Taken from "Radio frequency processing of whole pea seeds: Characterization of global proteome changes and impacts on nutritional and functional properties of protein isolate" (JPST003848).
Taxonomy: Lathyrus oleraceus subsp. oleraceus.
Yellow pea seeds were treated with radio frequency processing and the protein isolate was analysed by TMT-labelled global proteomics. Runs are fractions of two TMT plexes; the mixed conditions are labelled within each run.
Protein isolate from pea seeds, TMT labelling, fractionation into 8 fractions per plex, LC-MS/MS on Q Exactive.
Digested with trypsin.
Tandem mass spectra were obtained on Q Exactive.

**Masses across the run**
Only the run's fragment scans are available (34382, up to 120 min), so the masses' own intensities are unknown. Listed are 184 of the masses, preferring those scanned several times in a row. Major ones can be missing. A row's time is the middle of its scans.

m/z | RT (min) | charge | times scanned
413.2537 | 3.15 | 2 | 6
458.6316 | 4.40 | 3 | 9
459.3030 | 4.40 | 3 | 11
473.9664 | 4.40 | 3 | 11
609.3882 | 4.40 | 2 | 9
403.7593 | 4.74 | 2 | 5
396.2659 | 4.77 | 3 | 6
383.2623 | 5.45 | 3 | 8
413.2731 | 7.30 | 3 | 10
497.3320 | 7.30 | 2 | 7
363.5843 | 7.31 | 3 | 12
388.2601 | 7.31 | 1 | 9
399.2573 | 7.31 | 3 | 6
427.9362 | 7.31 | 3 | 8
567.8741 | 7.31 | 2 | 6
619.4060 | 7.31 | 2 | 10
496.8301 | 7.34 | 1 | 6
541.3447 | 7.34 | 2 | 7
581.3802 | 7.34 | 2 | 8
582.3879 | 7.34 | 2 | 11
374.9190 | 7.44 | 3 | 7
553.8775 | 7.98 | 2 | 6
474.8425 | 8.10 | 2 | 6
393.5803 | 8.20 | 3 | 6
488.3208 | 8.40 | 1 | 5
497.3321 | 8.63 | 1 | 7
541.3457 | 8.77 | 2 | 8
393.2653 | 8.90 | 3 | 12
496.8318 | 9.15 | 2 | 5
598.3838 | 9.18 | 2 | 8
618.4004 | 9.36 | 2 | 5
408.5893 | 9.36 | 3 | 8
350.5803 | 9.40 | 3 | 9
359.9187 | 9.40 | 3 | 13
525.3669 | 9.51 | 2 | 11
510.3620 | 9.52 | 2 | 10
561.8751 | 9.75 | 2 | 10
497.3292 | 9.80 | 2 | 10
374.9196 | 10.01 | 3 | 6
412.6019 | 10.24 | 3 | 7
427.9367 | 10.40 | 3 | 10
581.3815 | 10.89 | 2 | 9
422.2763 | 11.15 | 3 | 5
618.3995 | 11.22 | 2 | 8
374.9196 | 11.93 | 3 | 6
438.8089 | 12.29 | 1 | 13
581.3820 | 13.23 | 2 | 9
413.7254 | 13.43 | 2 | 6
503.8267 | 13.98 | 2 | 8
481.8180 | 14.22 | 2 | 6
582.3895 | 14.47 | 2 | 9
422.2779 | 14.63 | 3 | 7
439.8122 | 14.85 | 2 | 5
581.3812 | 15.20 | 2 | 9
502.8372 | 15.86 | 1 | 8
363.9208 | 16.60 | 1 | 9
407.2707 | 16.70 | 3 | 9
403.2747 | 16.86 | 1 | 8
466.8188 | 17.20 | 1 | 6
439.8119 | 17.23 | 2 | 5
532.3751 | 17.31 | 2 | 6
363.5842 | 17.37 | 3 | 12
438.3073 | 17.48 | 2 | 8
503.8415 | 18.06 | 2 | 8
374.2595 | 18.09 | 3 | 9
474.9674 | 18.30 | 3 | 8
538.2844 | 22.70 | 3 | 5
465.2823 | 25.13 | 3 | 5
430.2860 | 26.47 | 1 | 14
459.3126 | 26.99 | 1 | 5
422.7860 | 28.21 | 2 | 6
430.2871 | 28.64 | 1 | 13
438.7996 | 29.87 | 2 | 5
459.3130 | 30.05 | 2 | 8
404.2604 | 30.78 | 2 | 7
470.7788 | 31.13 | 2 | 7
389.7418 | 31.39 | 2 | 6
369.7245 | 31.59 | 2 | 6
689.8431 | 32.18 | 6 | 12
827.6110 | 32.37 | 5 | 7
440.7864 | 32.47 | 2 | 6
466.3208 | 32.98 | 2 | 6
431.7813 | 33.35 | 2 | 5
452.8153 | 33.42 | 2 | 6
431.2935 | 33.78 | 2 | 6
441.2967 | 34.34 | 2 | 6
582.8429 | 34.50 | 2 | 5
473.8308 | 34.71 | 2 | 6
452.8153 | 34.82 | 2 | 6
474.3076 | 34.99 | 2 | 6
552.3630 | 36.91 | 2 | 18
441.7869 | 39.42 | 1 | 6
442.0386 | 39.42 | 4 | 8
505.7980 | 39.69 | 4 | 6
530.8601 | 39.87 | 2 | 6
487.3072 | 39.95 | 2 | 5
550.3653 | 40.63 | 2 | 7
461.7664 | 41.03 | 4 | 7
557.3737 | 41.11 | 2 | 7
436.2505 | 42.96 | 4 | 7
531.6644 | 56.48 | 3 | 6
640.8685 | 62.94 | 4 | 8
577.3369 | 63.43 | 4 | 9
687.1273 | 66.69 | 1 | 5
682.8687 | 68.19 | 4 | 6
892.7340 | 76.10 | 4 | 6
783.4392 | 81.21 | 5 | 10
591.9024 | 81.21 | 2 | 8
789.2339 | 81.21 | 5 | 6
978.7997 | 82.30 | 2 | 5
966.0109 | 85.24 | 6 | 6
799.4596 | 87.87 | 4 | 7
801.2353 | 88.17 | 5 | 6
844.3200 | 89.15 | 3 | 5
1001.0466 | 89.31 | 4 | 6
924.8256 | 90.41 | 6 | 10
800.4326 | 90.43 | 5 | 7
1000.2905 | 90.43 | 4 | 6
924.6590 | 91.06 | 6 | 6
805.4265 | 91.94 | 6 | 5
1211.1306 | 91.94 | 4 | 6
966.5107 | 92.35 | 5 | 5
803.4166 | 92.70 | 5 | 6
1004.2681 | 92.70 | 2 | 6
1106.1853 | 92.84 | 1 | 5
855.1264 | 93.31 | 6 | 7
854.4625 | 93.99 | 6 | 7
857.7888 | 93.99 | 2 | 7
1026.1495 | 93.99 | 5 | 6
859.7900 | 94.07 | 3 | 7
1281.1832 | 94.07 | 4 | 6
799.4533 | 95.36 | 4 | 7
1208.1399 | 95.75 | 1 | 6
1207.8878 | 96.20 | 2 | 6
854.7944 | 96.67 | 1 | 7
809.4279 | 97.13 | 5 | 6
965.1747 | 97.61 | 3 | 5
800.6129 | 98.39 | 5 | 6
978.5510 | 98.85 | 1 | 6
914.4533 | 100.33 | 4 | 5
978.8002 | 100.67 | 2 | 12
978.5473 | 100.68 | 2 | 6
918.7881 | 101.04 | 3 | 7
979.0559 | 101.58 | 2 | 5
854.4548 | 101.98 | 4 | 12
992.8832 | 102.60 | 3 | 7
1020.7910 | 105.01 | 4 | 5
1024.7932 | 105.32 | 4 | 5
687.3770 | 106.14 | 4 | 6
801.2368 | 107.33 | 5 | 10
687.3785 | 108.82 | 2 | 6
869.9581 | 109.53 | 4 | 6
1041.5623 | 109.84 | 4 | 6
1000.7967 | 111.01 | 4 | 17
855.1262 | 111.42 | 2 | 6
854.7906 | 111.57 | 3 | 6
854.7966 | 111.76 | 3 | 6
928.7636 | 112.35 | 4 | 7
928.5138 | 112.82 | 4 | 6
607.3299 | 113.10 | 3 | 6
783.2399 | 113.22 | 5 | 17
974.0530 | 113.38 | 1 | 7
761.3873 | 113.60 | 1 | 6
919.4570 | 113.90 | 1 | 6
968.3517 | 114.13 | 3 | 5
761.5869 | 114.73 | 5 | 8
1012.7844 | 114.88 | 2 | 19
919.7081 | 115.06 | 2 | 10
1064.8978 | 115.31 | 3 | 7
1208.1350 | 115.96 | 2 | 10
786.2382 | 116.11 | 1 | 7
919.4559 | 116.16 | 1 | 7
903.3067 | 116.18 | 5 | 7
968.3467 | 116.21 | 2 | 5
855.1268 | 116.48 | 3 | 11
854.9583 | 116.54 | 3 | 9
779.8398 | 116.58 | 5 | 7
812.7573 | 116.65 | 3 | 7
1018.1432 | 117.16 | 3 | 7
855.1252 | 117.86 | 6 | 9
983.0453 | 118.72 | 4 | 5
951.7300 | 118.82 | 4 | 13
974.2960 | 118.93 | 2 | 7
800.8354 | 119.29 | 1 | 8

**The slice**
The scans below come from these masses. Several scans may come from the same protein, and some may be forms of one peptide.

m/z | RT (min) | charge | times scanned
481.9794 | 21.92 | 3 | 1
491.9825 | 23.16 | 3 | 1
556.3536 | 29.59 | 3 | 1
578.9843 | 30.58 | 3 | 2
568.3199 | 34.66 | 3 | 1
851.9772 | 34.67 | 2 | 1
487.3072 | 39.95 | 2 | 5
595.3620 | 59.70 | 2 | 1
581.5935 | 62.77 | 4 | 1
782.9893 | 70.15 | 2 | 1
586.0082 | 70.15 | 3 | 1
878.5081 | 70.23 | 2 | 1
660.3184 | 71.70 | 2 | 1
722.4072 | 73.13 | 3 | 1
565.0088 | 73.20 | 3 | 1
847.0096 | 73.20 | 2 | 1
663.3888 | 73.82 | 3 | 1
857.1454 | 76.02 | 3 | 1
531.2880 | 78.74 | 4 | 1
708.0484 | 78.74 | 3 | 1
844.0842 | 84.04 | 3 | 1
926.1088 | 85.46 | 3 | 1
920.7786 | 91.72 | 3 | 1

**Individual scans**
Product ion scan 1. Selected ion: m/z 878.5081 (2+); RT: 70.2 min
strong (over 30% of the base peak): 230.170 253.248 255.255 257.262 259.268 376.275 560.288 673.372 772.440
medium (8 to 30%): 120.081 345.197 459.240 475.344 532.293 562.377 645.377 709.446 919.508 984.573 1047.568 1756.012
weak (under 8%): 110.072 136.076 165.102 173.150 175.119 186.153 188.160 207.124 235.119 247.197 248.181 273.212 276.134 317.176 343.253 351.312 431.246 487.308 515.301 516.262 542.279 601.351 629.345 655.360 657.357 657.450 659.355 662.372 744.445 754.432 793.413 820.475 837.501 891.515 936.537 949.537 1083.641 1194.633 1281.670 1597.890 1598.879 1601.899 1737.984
Assignments:
immonium F	120.081
cleaved tag	230.170
b1	345.197
y1	376.275
a2	431.246
b2	459.240
y2	475.344
a3	532.293
b3-H2O	542.279
b3	560.288
y3	562.377
a4	645.377
b4-H2O	655.360
b4	673.372
y4	709.446
a5	744.445
b5-H2O	754.432
b5	772.440
y5-NH3	820.475
y5	837.501
a6	891.515
b6	919.508
y6	984.573
b7	1047.568
y7	1083.641
b8	1194.633
b9	1281.670
precursor	1756.012
Peptide candidates:
1. (+229.16)-DNTLVFQFSVK(+229.16) [very high, 99%]

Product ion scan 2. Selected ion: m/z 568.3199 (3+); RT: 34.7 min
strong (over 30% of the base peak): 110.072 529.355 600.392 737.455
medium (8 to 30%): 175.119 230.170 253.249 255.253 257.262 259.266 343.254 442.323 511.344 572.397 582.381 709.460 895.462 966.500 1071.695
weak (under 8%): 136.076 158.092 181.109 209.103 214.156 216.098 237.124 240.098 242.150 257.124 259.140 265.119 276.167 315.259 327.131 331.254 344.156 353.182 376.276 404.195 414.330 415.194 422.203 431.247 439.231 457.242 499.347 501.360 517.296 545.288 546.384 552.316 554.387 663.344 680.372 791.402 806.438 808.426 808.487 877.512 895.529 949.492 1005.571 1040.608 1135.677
Assignments:
immonium H	110.072
immonium Y	136.076
y1-NH3	158.092
y1	175.119
internal AH-CO	181.109
internal AH	209.103
internal QI-CO	214.156
internal SQ	216.098
cleaved tag	230.170
internal YT-CO	237.124
internal QI	242.150
internal QQ	257.124
y2-NH3	259.140
internal YT	265.119
y2	276.167
a1	315.259
b1	343.254
internal SQQ	344.156
a2	414.330
internal ASQQ	415.194
y3-NH3	422.203
y3	439.231
b2	442.323
internal SQQI	457.242
a3	501.360
b3-H2O	511.344
b3	529.355
y4	552.316
a4	572.397
b4-H2O	582.381
b4	600.392
y5-NH3	663.344
y5	680.372
a5	709.460
b5	737.455
y6-NH3	791.402
y6	808.426
b6	808.487
b7-H2O	877.512
y7	895.462
b7	895.529
y8	966.500
b8-H2O	1005.571
Peptide candidates:
1. (+229.16)-LVSAHASQQIYTR [very high, 99%]

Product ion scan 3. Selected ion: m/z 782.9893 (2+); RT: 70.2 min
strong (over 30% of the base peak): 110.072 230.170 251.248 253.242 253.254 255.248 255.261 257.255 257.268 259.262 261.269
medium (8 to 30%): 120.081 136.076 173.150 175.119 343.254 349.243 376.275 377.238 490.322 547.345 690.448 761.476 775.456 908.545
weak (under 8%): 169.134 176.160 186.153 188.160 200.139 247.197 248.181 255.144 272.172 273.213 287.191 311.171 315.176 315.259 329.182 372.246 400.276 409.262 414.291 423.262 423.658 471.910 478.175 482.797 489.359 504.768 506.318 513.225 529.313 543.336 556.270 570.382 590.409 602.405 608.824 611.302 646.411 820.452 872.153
Assignments:
immonium F	120.081
cleaved tag	230.170
a1	349.243
y1	376.275
b1	377.238
y2	489.359
b2	490.322
b3	547.345
y3	590.409
b4	646.411
b5	775.456
Peptide candidates:
1. (+229.16)-FLGVEVTTLK(+229.16) [high, 90%]

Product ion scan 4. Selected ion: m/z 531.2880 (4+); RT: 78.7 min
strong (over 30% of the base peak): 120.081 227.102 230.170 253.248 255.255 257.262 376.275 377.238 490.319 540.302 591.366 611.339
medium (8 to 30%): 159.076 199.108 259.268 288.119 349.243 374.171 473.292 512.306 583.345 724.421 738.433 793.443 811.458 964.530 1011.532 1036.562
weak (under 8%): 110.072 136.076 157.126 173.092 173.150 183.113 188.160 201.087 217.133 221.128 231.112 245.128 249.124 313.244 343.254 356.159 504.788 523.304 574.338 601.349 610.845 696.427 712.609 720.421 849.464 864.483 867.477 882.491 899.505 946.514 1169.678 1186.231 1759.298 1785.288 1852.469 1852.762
Assignments:
immonium F	120.081
immonium Y	136.076
internal SA	159.076
internal AE-CO	173.092
internal PE-CO	199.108
internal AE	201.087
internal FP-CO	217.133
internal FT-CO	221.128
internal PE	227.102
cleaved tag	230.170
internal FT-H2O	231.112
internal FP	245.128
internal FT	249.124
internal SAE	288.119
a1	349.243
internal EFP-H2O	356.159
internal EFP	374.171
y1	376.275
b1	377.238
y2-NH3	473.292
y2	490.319
a2	512.306
b2	540.302
y3-NH3	574.338
a3	583.345
y3	591.366
b3	611.339
a4	696.427
y4-H2O	720.421
b4	724.421
y4	738.433
b5-H2O	793.443
b5	811.458
y5-H2O	849.464
b6-H2O	864.483
y5	867.477
b6	882.491
y6-H2O	946.514
y6	964.530
b7	1011.532
Peptide candidates:
1. (+229.16)-FYAISAEFPEFTNK(+229.16) [very high, 99%]

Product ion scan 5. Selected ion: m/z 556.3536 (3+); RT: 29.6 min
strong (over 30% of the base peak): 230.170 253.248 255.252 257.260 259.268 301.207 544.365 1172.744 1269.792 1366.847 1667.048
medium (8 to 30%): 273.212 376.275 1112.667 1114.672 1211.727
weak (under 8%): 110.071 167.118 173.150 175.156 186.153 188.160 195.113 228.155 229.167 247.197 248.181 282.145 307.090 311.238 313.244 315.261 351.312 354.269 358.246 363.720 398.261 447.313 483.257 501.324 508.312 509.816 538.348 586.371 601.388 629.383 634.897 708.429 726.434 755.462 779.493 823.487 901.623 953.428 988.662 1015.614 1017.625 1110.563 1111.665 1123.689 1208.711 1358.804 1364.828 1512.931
Assignments:
cleaved tag	230.170
a1	273.212
internal PPS	282.145
b1	301.207
y1	376.275
b2	398.261
y2	447.313
y6 2+	538.348
y3	544.365
internal PSSK(+229.16)	629.383
internal PPSSK(+229.16)	726.434
internal PPPSSK(+229.16)	823.487
y4	901.623
y5	988.662
b7	1123.689
y7	1172.744
y8	1269.792
y9	1366.847
precursor	1667.048
Peptide candidates:
1. (+229.16)-APPPSSK(+229.16)PAK(+229.16) [very high, 99%]

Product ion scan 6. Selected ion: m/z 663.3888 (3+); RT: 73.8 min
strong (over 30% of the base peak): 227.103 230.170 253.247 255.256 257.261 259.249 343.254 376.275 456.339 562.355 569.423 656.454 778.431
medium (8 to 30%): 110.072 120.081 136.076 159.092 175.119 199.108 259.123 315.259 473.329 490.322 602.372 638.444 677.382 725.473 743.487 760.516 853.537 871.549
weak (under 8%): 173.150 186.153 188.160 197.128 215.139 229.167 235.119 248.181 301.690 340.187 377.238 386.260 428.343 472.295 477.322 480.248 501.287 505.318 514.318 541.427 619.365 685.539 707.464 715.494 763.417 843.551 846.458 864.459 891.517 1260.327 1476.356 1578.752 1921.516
Assignments:
immonium W	159.092
internal IT-H2O	197.128
internal PE-CO	199.108
internal IT	215.139
internal PE	227.103
cleaved tag	230.170
a1	315.259
internal PEI	340.187
b1	343.254
y1	376.275
a2	428.343
b2	456.339
a3	541.427
y2	562.355
b3	569.423
b4-H2O	638.444
b4	656.454
y3	677.382
a5	715.494
b5-H2O	725.473
b5	743.487
y4	778.431
a6	843.551
b6-H2O	853.537
b6	871.549
y5	891.517
Peptide candidates:
1. (+229.16)-LLISSQPEITDWK(+229.16) [very high, 99%]

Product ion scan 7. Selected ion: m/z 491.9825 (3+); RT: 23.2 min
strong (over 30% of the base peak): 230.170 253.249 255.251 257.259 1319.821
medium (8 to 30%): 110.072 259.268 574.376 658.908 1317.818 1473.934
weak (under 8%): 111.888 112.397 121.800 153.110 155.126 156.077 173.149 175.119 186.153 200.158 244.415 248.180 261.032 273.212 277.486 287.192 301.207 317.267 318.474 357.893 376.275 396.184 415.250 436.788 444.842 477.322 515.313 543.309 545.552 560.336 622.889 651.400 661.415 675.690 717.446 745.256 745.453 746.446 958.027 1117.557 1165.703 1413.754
Assignments:
cleaved tag	230.170
a1	273.212
b1	301.207
y1	376.275
b2	415.250
y2	477.322
a3	515.313
b3	543.309
y3	574.376
precursor	1473.934
Peptide candidates:
1. (+229.16)-ANQK(+229.16)PTK(+229.16) [high, 90%]

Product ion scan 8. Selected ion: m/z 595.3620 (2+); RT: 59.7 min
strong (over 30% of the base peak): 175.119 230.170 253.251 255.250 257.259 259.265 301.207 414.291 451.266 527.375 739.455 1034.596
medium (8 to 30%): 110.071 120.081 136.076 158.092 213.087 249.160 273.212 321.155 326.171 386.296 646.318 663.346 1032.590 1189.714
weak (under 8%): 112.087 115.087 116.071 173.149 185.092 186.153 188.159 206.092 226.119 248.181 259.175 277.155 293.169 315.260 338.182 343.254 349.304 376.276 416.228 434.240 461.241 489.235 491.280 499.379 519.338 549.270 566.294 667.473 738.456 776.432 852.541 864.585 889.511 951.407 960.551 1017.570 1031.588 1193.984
Assignments:
immonium R-NH3	112.087
immonium Y	136.076
y1-NH3	158.092
y1	175.119
internal PD-CO	185.092
internal PD	213.087
cleaved tag	230.170
internal LY-CO	249.160
a1	273.212
internal LY	277.155
b1	301.207
y2-NH3	321.155
internal IPD	326.171
y2	338.182
a2	386.296
b2	414.291
y3-NH3	434.240
y3	451.266
internal PDLY	489.235
a3	499.379
b3	527.375
y4-NH3	549.270
y4	566.294
y5-NH3	646.318
y5	663.346
b5	739.455
y6	776.432
b6	852.541
y7	889.511
precursor	1189.714
Peptide candidates:
1. (+229.16)-ALIPDLYR [very high, 99%]

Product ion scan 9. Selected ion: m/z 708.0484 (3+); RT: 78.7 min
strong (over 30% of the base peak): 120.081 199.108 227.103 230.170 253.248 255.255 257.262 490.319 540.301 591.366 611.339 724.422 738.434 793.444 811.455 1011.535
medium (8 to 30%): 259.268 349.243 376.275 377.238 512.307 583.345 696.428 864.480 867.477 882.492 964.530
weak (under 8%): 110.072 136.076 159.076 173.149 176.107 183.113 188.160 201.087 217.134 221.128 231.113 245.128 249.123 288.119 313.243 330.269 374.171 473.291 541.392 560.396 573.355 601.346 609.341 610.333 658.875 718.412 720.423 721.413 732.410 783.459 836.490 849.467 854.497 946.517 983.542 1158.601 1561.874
The same neutral mass as scan 4, at another charge and at about the same time. Recurring here: that scan's b6, b7, y1, y2, y3, y4, y5 and y6.
Assignments:
immonium F	120.081
immonium Y	136.076
internal SA	159.076
internal PE-CO	199.108
internal AE	201.087
internal FP-CO	217.134
internal FT-CO	221.128
internal PE	227.103
cleaved tag	230.170
internal FT-H2O	231.113
internal FP	245.128
internal FT	249.123
internal SAE	288.119
a1	349.243
internal EFP	374.171
y1	376.275
b1	377.238
y2-NH3	473.291
y2	490.319
a2	512.307
b2	540.301
y3-H2O	573.355
a3	583.345
y3	591.366
b3	611.339
a4	696.428
y4-H2O	720.423
y4-NH3	721.413
b4	724.422
y4	738.434
a5	783.459
b5-H2O	793.444
b5	811.455
y5-H2O	849.467
a6	854.497
b6-H2O	864.480
y5	867.477
b6	882.492
y6-H2O	946.517
y6	964.530
a7	983.542
b7	1011.535
b8	1158.601
Peptide candidates:
1. (+229.16)-FYAISAEFPEFTNK(+229.16) [very high, 99%]

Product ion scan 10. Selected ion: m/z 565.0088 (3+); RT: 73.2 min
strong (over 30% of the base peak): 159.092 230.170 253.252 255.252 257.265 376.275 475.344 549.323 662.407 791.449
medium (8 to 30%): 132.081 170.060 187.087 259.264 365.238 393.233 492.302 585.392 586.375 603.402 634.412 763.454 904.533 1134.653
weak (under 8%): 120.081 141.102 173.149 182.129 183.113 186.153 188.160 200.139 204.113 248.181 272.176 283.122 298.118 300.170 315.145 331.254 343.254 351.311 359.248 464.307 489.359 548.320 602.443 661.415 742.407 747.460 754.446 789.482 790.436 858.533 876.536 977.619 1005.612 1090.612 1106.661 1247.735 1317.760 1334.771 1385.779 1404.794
Assignments:
immonium W	159.092
cleaved tag	230.170
internal LW-CO	272.176
internal LW	300.170
internal WQ	315.145
y1-NH3	359.248
a1	365.238
y1	376.275
b1	393.233
a2	464.307
y2	475.344
b2	492.302
b3	549.323
y3-H2O	585.392
y3-NH3	586.375
y3	603.402
a4	634.412
b4	662.407
a5	763.454
y4	789.482
b5	791.449
a6	876.536
b6	904.533
b7	1090.612
Peptide candidates:
1. (+229.16)-YVGIELWQVK(+229.16) [very high, 99%]
Probable second peptide in the scan: (+229.16)-K(+229.16)FAAEEISSMVLIK(+229.16) (4+, m/z 564.09): y2 489.359, y3 602.443, b5 1005.612, b6 1134.653, b7 1247.735, b8 1334.771

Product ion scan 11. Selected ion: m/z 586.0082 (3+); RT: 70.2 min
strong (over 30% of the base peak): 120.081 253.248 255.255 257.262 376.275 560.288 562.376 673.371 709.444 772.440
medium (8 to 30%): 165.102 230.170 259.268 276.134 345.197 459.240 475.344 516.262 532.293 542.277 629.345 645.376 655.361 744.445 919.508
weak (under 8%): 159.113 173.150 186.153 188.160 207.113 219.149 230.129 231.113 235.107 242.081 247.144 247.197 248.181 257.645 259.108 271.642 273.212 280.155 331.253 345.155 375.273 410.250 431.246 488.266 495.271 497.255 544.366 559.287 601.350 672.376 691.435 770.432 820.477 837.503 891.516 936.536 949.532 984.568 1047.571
Same neutral mass as scan 1, at another charge and at about the same time. Shared peaks include that scan's b6, b7, y1, y2, y3, y4, y5 and y6.
Assignments:
immonium F	120.081
internal FS-CO	207.113
internal VF-CO	219.149
cleaved tag	230.170
internal FS	235.107
internal VF	247.144
internal FQ	276.134
b1	345.197
y1	376.275
y5-H2O 2+	410.250
a2	431.246
b2	459.240
y2	475.344
a3	532.293
b3-H2O	542.277
y3-H2O	544.366
b3	560.288
y3	562.376
a4	645.376
b4-H2O	655.361
b4	673.371
y4-H2O	691.435
y4	709.444
a5	744.445
b5	772.440
y5-NH3	820.477
y5	837.503
a6	891.516
b6	919.508
y6	984.568
b7	1047.571
Peptide candidates:
1. (+229.16)-DNTLVFQFSVK(+229.16) [very high, 99%]

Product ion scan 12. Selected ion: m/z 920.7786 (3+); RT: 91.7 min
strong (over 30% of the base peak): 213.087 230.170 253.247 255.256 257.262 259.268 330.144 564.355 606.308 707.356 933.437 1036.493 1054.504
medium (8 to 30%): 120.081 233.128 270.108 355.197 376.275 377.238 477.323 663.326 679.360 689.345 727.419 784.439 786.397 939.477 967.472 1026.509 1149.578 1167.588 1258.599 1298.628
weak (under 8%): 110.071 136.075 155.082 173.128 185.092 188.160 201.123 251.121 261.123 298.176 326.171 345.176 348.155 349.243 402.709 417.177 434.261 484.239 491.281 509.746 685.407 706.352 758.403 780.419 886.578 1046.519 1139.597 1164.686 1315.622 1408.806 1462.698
Assignments:
immonium F	120.081
immonium Y	136.075
internal GP	155.082
internal SI-CO	173.128
internal PD-CO	185.092
internal SI	201.123
internal PD	213.087
cleaved tag	230.170
internal PY-CO	233.128
internal PY	261.123
internal GPD	270.108
internal PDI	326.171
internal PYS-H2O	330.144
internal PYS	348.155
a1	349.243
y1	376.275
b1	377.238
internal FGPD	417.177
b2	434.261
y2	477.323
b3	491.281
y3	564.355
b4	606.308
a5	679.360
b5-H2O	689.345
b5	707.356
y4	727.419
y5	784.439
b6-H2O	786.397
y6	933.437
a7	939.477
b7	967.472
a8	1026.509
b8-H2O	1036.493
y7	1046.519
b8	1054.504
a9	1139.597
b9-H2O	1149.578
b9	1167.588
y9	1258.599
b10	1298.628
y10	1315.622
y11	1462.698
Peptide candidates:
1. [+229.1629]-FGGDTPYSIMFGPDIC[+45.9877]GYSTK[+229.1629] [high, 90%]

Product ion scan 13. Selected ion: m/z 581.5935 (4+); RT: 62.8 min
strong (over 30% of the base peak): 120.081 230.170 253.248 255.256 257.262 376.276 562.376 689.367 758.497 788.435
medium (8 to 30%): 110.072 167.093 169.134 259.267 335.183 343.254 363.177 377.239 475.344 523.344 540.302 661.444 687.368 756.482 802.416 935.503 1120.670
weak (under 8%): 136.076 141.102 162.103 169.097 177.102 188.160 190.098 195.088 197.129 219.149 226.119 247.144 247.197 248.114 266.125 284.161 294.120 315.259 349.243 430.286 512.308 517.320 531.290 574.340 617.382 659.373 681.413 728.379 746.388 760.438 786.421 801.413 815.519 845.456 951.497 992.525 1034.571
Assignments: none made
Peptide candidates: no confident match

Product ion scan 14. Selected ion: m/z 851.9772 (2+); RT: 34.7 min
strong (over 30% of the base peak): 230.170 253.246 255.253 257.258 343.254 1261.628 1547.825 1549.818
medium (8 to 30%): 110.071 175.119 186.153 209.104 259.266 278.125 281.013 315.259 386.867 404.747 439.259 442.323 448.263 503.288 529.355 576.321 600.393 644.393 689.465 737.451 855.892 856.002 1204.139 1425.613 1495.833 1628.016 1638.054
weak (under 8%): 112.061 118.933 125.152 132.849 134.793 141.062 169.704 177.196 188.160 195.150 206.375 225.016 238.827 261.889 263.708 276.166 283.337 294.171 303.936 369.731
Same neutral mass as scan 2, at another charge and at about the same time. Recurring here: scan 2's b1, b2, b3, b4, b5, y1 and y2.
Assignments:
immonium H	110.071
y1	175.119
cleaved tag	230.170
y2	276.166
a1	315.259
b1	343.254
b6 2+	404.747
b7-H2O 2+	439.259
b2	442.323
b7 2+	448.263
b8-H2O 2+	503.288
b3	529.355
b9 2+	576.321
b4	600.393
b5	737.451
y11	1261.628
Peptide candidates:
1. (+229.16)-LVSAHASQQIYTR [very high, 99%]

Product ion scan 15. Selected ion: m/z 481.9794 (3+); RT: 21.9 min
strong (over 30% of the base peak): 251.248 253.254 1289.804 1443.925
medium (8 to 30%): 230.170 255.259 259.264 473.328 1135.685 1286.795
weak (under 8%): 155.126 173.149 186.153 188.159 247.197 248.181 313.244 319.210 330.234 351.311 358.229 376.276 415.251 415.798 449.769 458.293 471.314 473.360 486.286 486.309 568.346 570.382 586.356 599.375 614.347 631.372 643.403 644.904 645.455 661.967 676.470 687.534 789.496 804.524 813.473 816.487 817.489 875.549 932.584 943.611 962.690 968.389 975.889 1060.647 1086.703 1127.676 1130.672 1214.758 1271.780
Assignments:
cleaved tag	230.170
a1	330.234
b1	358.229
y1	376.276
b2	415.251
y3 2+	415.798
a3	458.293
y4-NH3 2+	471.314
y2	473.328
b3	486.286
b5 2+	486.309
a4	586.356
b4	614.347
y6	1086.703
precursor	1443.925
Peptide candidates:
1. (+229.16)-QGAQK(+229.16)PK(+229.16) [high, 90%]

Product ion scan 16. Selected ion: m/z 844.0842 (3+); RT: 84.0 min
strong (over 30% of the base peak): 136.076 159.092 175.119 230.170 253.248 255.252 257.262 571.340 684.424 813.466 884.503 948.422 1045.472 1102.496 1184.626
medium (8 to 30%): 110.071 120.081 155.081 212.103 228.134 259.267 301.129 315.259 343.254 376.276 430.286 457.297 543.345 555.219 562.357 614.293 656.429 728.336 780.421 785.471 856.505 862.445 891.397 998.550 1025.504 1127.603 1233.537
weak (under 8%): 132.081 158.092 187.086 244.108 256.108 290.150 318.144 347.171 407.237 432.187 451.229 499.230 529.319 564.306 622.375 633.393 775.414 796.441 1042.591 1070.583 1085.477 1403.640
Assignments:
immonium F	120.081
immonium Y	136.076
internal GP	155.081
y1-NH3	158.092
immonium W	159.092
y1	175.119
internal GPG	212.103
internal NL	228.134
cleaved tag	230.170
internal WG	244.108
internal WGG	301.129
a1	315.259
internal PGY	318.144
b1	343.254
internal PGYN	432.187
y3	451.229
b2	457.297
a3	543.345
b3	571.340
y4	614.293
a4	656.429
b4	684.424
y5	728.336
a5	785.471
b5-NH3	796.441
b5	813.466
a6	856.505
b6	884.503
y6	891.397
y7	948.422
a7	1042.591
y8	1045.472
b7	1070.583
y9-NH3	1085.477
y9	1102.496
b8	1127.603
b9	1184.626
y10	1233.537
y12	1403.640
Peptide candidates:
1. (+229.16)-INNLEAWGGLMGPGYNYFER [very high, 99%]

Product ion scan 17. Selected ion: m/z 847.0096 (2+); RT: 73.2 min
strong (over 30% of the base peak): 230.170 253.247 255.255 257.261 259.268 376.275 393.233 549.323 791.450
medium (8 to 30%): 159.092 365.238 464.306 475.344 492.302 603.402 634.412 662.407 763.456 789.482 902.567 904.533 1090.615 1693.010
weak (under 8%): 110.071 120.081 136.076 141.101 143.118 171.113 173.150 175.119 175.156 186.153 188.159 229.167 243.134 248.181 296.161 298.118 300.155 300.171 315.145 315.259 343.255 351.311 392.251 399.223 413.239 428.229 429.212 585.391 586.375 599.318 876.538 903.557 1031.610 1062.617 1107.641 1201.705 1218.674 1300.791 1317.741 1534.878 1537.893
Same neutral mass as scan 10, at another charge and at about the same time. Recurring here: that scan's b4, b5, b6, b7, y1, y2, y3 and y4.
Assignments:
immonium Y	136.076
internal GI-CO	143.118
immonium W	159.092
internal GI	171.113
cleaved tag	230.170
internal IE	243.134
internal GIE	300.155
internal LW	300.171
internal WQ	315.145
a1	365.238
y1	376.275
b1	393.233
internal VGIE	399.223
internal GIEL	413.239
internal LWQ	428.229
internal ELW	429.212
a2	464.306
y2	475.344
b2	492.302
b3	549.323
y3-H2O	585.391
y3-NH3	586.375
y3	603.402
a4	634.412
b4	662.407
a5	763.456
y4	789.482
b5	791.450
a6	876.538
y5	902.567
b6	904.533
y6	1031.610
a7	1062.617
b7	1090.615
y8	1201.705
b8	1218.674
y9	1300.791
b9	1317.741
precursor	1693.010
Peptide candidates:
1. (+229.16)-YVGIELWQVK(+229.16) [very high, 99%]

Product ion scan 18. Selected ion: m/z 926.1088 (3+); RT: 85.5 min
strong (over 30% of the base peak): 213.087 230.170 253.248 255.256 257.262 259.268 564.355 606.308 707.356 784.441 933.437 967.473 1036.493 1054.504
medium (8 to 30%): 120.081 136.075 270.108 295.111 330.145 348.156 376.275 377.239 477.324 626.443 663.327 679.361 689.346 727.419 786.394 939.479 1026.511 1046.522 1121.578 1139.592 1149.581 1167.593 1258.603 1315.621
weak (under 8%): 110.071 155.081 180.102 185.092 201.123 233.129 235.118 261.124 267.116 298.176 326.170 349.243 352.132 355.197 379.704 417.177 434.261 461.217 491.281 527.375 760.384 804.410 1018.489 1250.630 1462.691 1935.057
Compared with scan 12, this peptide measures about 15.99 Da heavier. The peaks in common include scan 12's y3, y4, y5, y6, y7, y9, y10 and y11.
Assignments:
immonium F	120.081
immonium Y	136.075
internal GP	155.081
internal PD-CO	185.092
internal SI	201.123
internal PD	213.087
cleaved tag	230.170
internal PY-CO	233.129
internal PY	261.124
internal M[+15.9949]F-CO	267.116
internal GPD	270.108
internal M[+15.9949]F	295.111
internal PDI	326.170
internal PYS-H2O	330.145
internal PYS	348.156
a1	349.243
internal M[+15.9949]FG	352.132
y1	376.275
b1	377.239
internal FGPD	417.177
b2	434.261
y2	477.324
b3	491.281
y3	564.355
b4	606.308
a5	679.361
b5-H2O	689.346
b5	707.356
y4	727.419
y5	784.441
b6-H2O	786.394
b6	804.410
y6	933.437
a7	939.479
b7	967.473
a8	1026.511
b8-H2O	1036.493
y7	1046.522
b8	1054.504
a9	1139.592
b9-H2O	1149.581
b9	1167.593
b10-CH4SO	1250.630
y9	1258.603
y10	1315.621
y11	1462.691
Peptide candidates:
1. [+229.1629]-FGGDTPYSIM[+15.9949]FGPDIC[+45.9877]GYSTK[+229.1629] [high, 90%]

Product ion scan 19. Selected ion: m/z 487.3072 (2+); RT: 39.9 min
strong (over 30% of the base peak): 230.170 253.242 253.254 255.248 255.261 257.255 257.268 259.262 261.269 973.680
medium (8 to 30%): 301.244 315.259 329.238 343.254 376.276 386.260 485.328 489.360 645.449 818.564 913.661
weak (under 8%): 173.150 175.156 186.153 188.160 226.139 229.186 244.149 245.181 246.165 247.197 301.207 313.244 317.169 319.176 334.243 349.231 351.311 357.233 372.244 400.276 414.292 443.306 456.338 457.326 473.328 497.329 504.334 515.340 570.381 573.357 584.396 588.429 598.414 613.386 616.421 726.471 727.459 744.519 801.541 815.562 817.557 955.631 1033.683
Assignments: none made
Peptide candidates: none found

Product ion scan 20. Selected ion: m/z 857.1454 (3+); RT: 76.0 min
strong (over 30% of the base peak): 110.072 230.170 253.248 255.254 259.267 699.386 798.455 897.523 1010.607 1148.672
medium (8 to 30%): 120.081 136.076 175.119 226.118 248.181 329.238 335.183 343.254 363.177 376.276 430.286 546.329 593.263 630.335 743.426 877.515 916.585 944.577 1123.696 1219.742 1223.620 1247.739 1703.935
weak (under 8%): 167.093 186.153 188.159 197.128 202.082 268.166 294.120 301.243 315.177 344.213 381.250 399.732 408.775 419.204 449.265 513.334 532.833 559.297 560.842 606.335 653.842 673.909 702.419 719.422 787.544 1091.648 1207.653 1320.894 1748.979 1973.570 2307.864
Assignments:
immonium F	120.081
y1	175.119
cleaved tag	230.170
a1	301.243
b1	329.238
y4-NH3	419.204
b5 2+	546.329
y6	606.335
b8 2+	673.909
b9 2+	702.419
y7	719.422
a3	787.544
a4	916.585
b4	944.577
b5	1091.648
b6	1148.672
a7	1219.742
y12	1223.620
b7	1247.739
b12	1703.935
Peptide candidates:
1. (+229.16)-VK(+229.16)EEFGVVGENGFLGLGGFR [very high, 99%]

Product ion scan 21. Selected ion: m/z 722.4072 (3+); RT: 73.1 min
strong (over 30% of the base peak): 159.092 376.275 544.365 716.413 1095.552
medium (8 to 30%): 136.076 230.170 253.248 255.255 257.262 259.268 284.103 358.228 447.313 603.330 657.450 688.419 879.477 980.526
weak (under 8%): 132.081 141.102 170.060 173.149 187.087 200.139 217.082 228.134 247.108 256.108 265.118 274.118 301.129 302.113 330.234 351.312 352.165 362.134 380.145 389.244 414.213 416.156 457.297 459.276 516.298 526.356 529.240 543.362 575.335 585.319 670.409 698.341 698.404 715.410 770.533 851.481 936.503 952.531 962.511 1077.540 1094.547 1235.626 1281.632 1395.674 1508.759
Assignments:
immonium Y	136.076
immonium W	159.092
internal NL-CO	200.139
internal TD	217.082
internal NL	228.134
cleaved tag	230.170
internal YT-H2O	247.108
internal YT	265.118
internal DW-CO	274.118
internal WN	301.129
internal DW	302.113
a1	330.234
b1	358.228
internal YTD-H2O	362.134
y1	376.275
internal YTD	380.145
internal WNL	414.213
internal DWN	416.156
y2	447.313
b2	459.276
b3	516.298
y3-H2O	526.356
internal DWNL	529.240
y3	544.365
a4	575.335
b4-H2O	585.319
b4	603.330
y4	657.450
a5	688.419
b5-H2O	698.404
b5	716.413
y5	770.533
a6	851.481
b6	879.477
a7	952.531
b7-H2O	962.511
b7	980.526
b8-H2O	1077.540
b8	1095.552
b9	1281.632
b10	1395.674
b11	1508.759
Peptide candidates:
1. (+229.16)-QTGSLYTDWNLLPAK(+229.16) [very high, 99%]

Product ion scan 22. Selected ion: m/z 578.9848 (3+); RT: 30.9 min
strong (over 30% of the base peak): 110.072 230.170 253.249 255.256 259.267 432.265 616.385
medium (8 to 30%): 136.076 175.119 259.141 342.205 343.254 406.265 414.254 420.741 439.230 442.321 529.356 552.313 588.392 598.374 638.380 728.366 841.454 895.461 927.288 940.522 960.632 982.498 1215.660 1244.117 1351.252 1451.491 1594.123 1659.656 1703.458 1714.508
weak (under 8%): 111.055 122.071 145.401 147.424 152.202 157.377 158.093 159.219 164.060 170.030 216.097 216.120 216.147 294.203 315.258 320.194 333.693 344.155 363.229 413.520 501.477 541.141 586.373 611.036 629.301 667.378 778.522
Assignments:
immonium H	110.072
immonium Y	136.076
y1-NH3	158.093
y1	175.119
cleaved tag	230.170
y2-NH3	259.141
a1	315.258
b1	343.254
internal SQQ	344.155
b6 2+	420.741
y3	439.230
b2	442.321
b3	529.356
y4	552.313
a4	588.392
b4-H2O	598.374
b4	616.385
y7	895.461
y8	982.498
Peptide candidates:
1. (+229.16)-LVSSHSSQQIYTR [very high, 99%]

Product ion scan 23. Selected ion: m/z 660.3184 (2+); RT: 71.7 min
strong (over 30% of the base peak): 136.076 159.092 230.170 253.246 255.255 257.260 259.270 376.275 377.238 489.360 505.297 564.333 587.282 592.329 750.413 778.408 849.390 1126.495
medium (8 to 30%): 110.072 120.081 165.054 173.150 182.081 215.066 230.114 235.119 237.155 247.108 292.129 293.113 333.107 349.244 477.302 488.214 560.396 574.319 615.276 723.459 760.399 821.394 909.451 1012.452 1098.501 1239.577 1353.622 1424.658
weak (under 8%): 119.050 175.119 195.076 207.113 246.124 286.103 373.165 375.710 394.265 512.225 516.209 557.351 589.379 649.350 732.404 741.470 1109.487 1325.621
Assignments:
immonium F	120.081
immonium Y	136.076
immonium W	159.092
y1	182.081
cleaved tag	230.170
y2-H2O	292.129
y2-NH3	293.113
a1	349.244
b1	377.238
a2	477.302
b2	505.297
a3	564.333
b3-H2O	574.319
b3	592.329
a4	750.413
b4-H2O	760.399
b4	778.408
b5	909.451
Peptide candidates:
1. (+229.16)-FQSWMTQY [very high, 99%]

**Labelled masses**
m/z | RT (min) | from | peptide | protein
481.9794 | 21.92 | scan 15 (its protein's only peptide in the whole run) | (+229.16)-QGAQK(+229.16)PK(+229.16) | Uncharacterized protein (A0A9D5API2) (rests on one peptide)
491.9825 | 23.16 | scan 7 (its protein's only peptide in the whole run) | (+229.16)-ANQK(+229.16)PTK(+229.16) | Serine/arginine-rich splicing factor rs31 (A0A9D4XNB6) (rests on one peptide)
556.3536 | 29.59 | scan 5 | (+229.16)-APPPSSK(+229.16)PAK(+229.16) | Ribosomal protein S25B (A0A9D5AM80)
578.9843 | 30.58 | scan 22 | (+229.16)-LVSSHSSQQIYTR | a variant or close relative of Ribosomal protein S25B (A0A9D5AM80)
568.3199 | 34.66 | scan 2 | (+229.16)-LVSAHASQQIYTR | Ribosomal protein S25B (A0A9D5AM80)
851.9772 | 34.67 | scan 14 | (+229.16)-LVSAHASQQIYTR | Ribosomal protein S25B (A0A9D5AM80)
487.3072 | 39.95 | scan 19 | unassigned | -
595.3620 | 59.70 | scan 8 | (+229.16)-ALIPDLYR | Dienelactone hydrolase domain-containing protein (A0A9D4VWR4)
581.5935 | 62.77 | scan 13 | unassigned | -
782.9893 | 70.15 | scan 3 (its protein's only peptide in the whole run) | (+229.16)-FLGVEVTTLK(+229.16) | ADP,ATP carrier protein (A0A9D5AM61) (rests on one peptide)
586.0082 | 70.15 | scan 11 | (+229.16)-DNTLVFQFSVK(+229.16) | Calreticulin (A0A9D4WAS3)
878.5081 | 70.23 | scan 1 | (+229.16)-DNTLVFQFSVK(+229.16) | Calreticulin (A0A9D4WAS3)
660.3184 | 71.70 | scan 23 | (+229.16)-FQSWMTQY | Dienelactone hydrolase domain-containing protein (A0A9D4VWR4)
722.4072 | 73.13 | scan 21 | (+229.16)-QTGSLYTDWNLLPAK(+229.16) | Calreticulin (A0A9D4WAS3)
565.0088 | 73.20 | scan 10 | (+229.16)-YVGIELWQVK(+229.16) | Calreticulin (A0A9D4WAS3)
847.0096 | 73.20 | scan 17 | (+229.16)-YVGIELWQVK(+229.16) | Calreticulin (A0A9D4WAS3)
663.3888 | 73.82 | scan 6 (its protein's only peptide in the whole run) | (+229.16)-LLISSQPEITDWK(+229.16) | Protein SLOW GREEN 1, chloroplastic (A0A9D4ZX40) (rests on one peptide)
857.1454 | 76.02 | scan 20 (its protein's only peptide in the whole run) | (+229.16)-VK(+229.16)EEFGVVGENGFLGLGGFR | CYTH domain-containing protein (A0A9D4X7H3) (rests on one peptide)
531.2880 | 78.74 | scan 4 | (+229.16)-FYAISAEFPEFTNK(+229.16) | Calreticulin (A0A9D4WAS3)
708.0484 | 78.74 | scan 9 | (+229.16)-FYAISAEFPEFTNK(+229.16) | Calreticulin (A0A9D4WAS3)
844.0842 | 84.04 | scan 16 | (+229.16)-INNLEAWGGLMGPGYNYFER | PLAT domain-containing protein 2 (A0A9D4WQN5)
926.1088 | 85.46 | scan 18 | [+229.1629]-FGGDTPYSIM[+15.9949]FGPDIC[+45.9877]GYSTK[+229.1629] | Calreticulin (A0A9D4WAS3)
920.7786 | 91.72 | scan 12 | [+229.1629]-FGGDTPYSIMFGPDIC[+45.9877]GYSTK[+229.1629] | Calreticulin (A0A9D4WAS3)

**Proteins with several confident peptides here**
- Scans 1, 4, 9, 10, 11, 12, 17, 18 and 21: 5 peptides of Calreticulin (KIW84_064128, A0A9D4WAS3). These scans cover residues 79-103, 127-147, 197-211 and 318-327 of its 419 residues.
- Scans 2, 5, 14 and 22: 3 peptides of Ribosomal protein S25B (KIW84_057220, A0A9D5AM80) or of its close relatives.
- Scans 8 and 23: 2 peptides of Dienelactone hydrolase domain-containing protein (KIW84_075466, A0A9D4VWR4). These scans cover residues 94-101 and 264-271 of its 274 residues.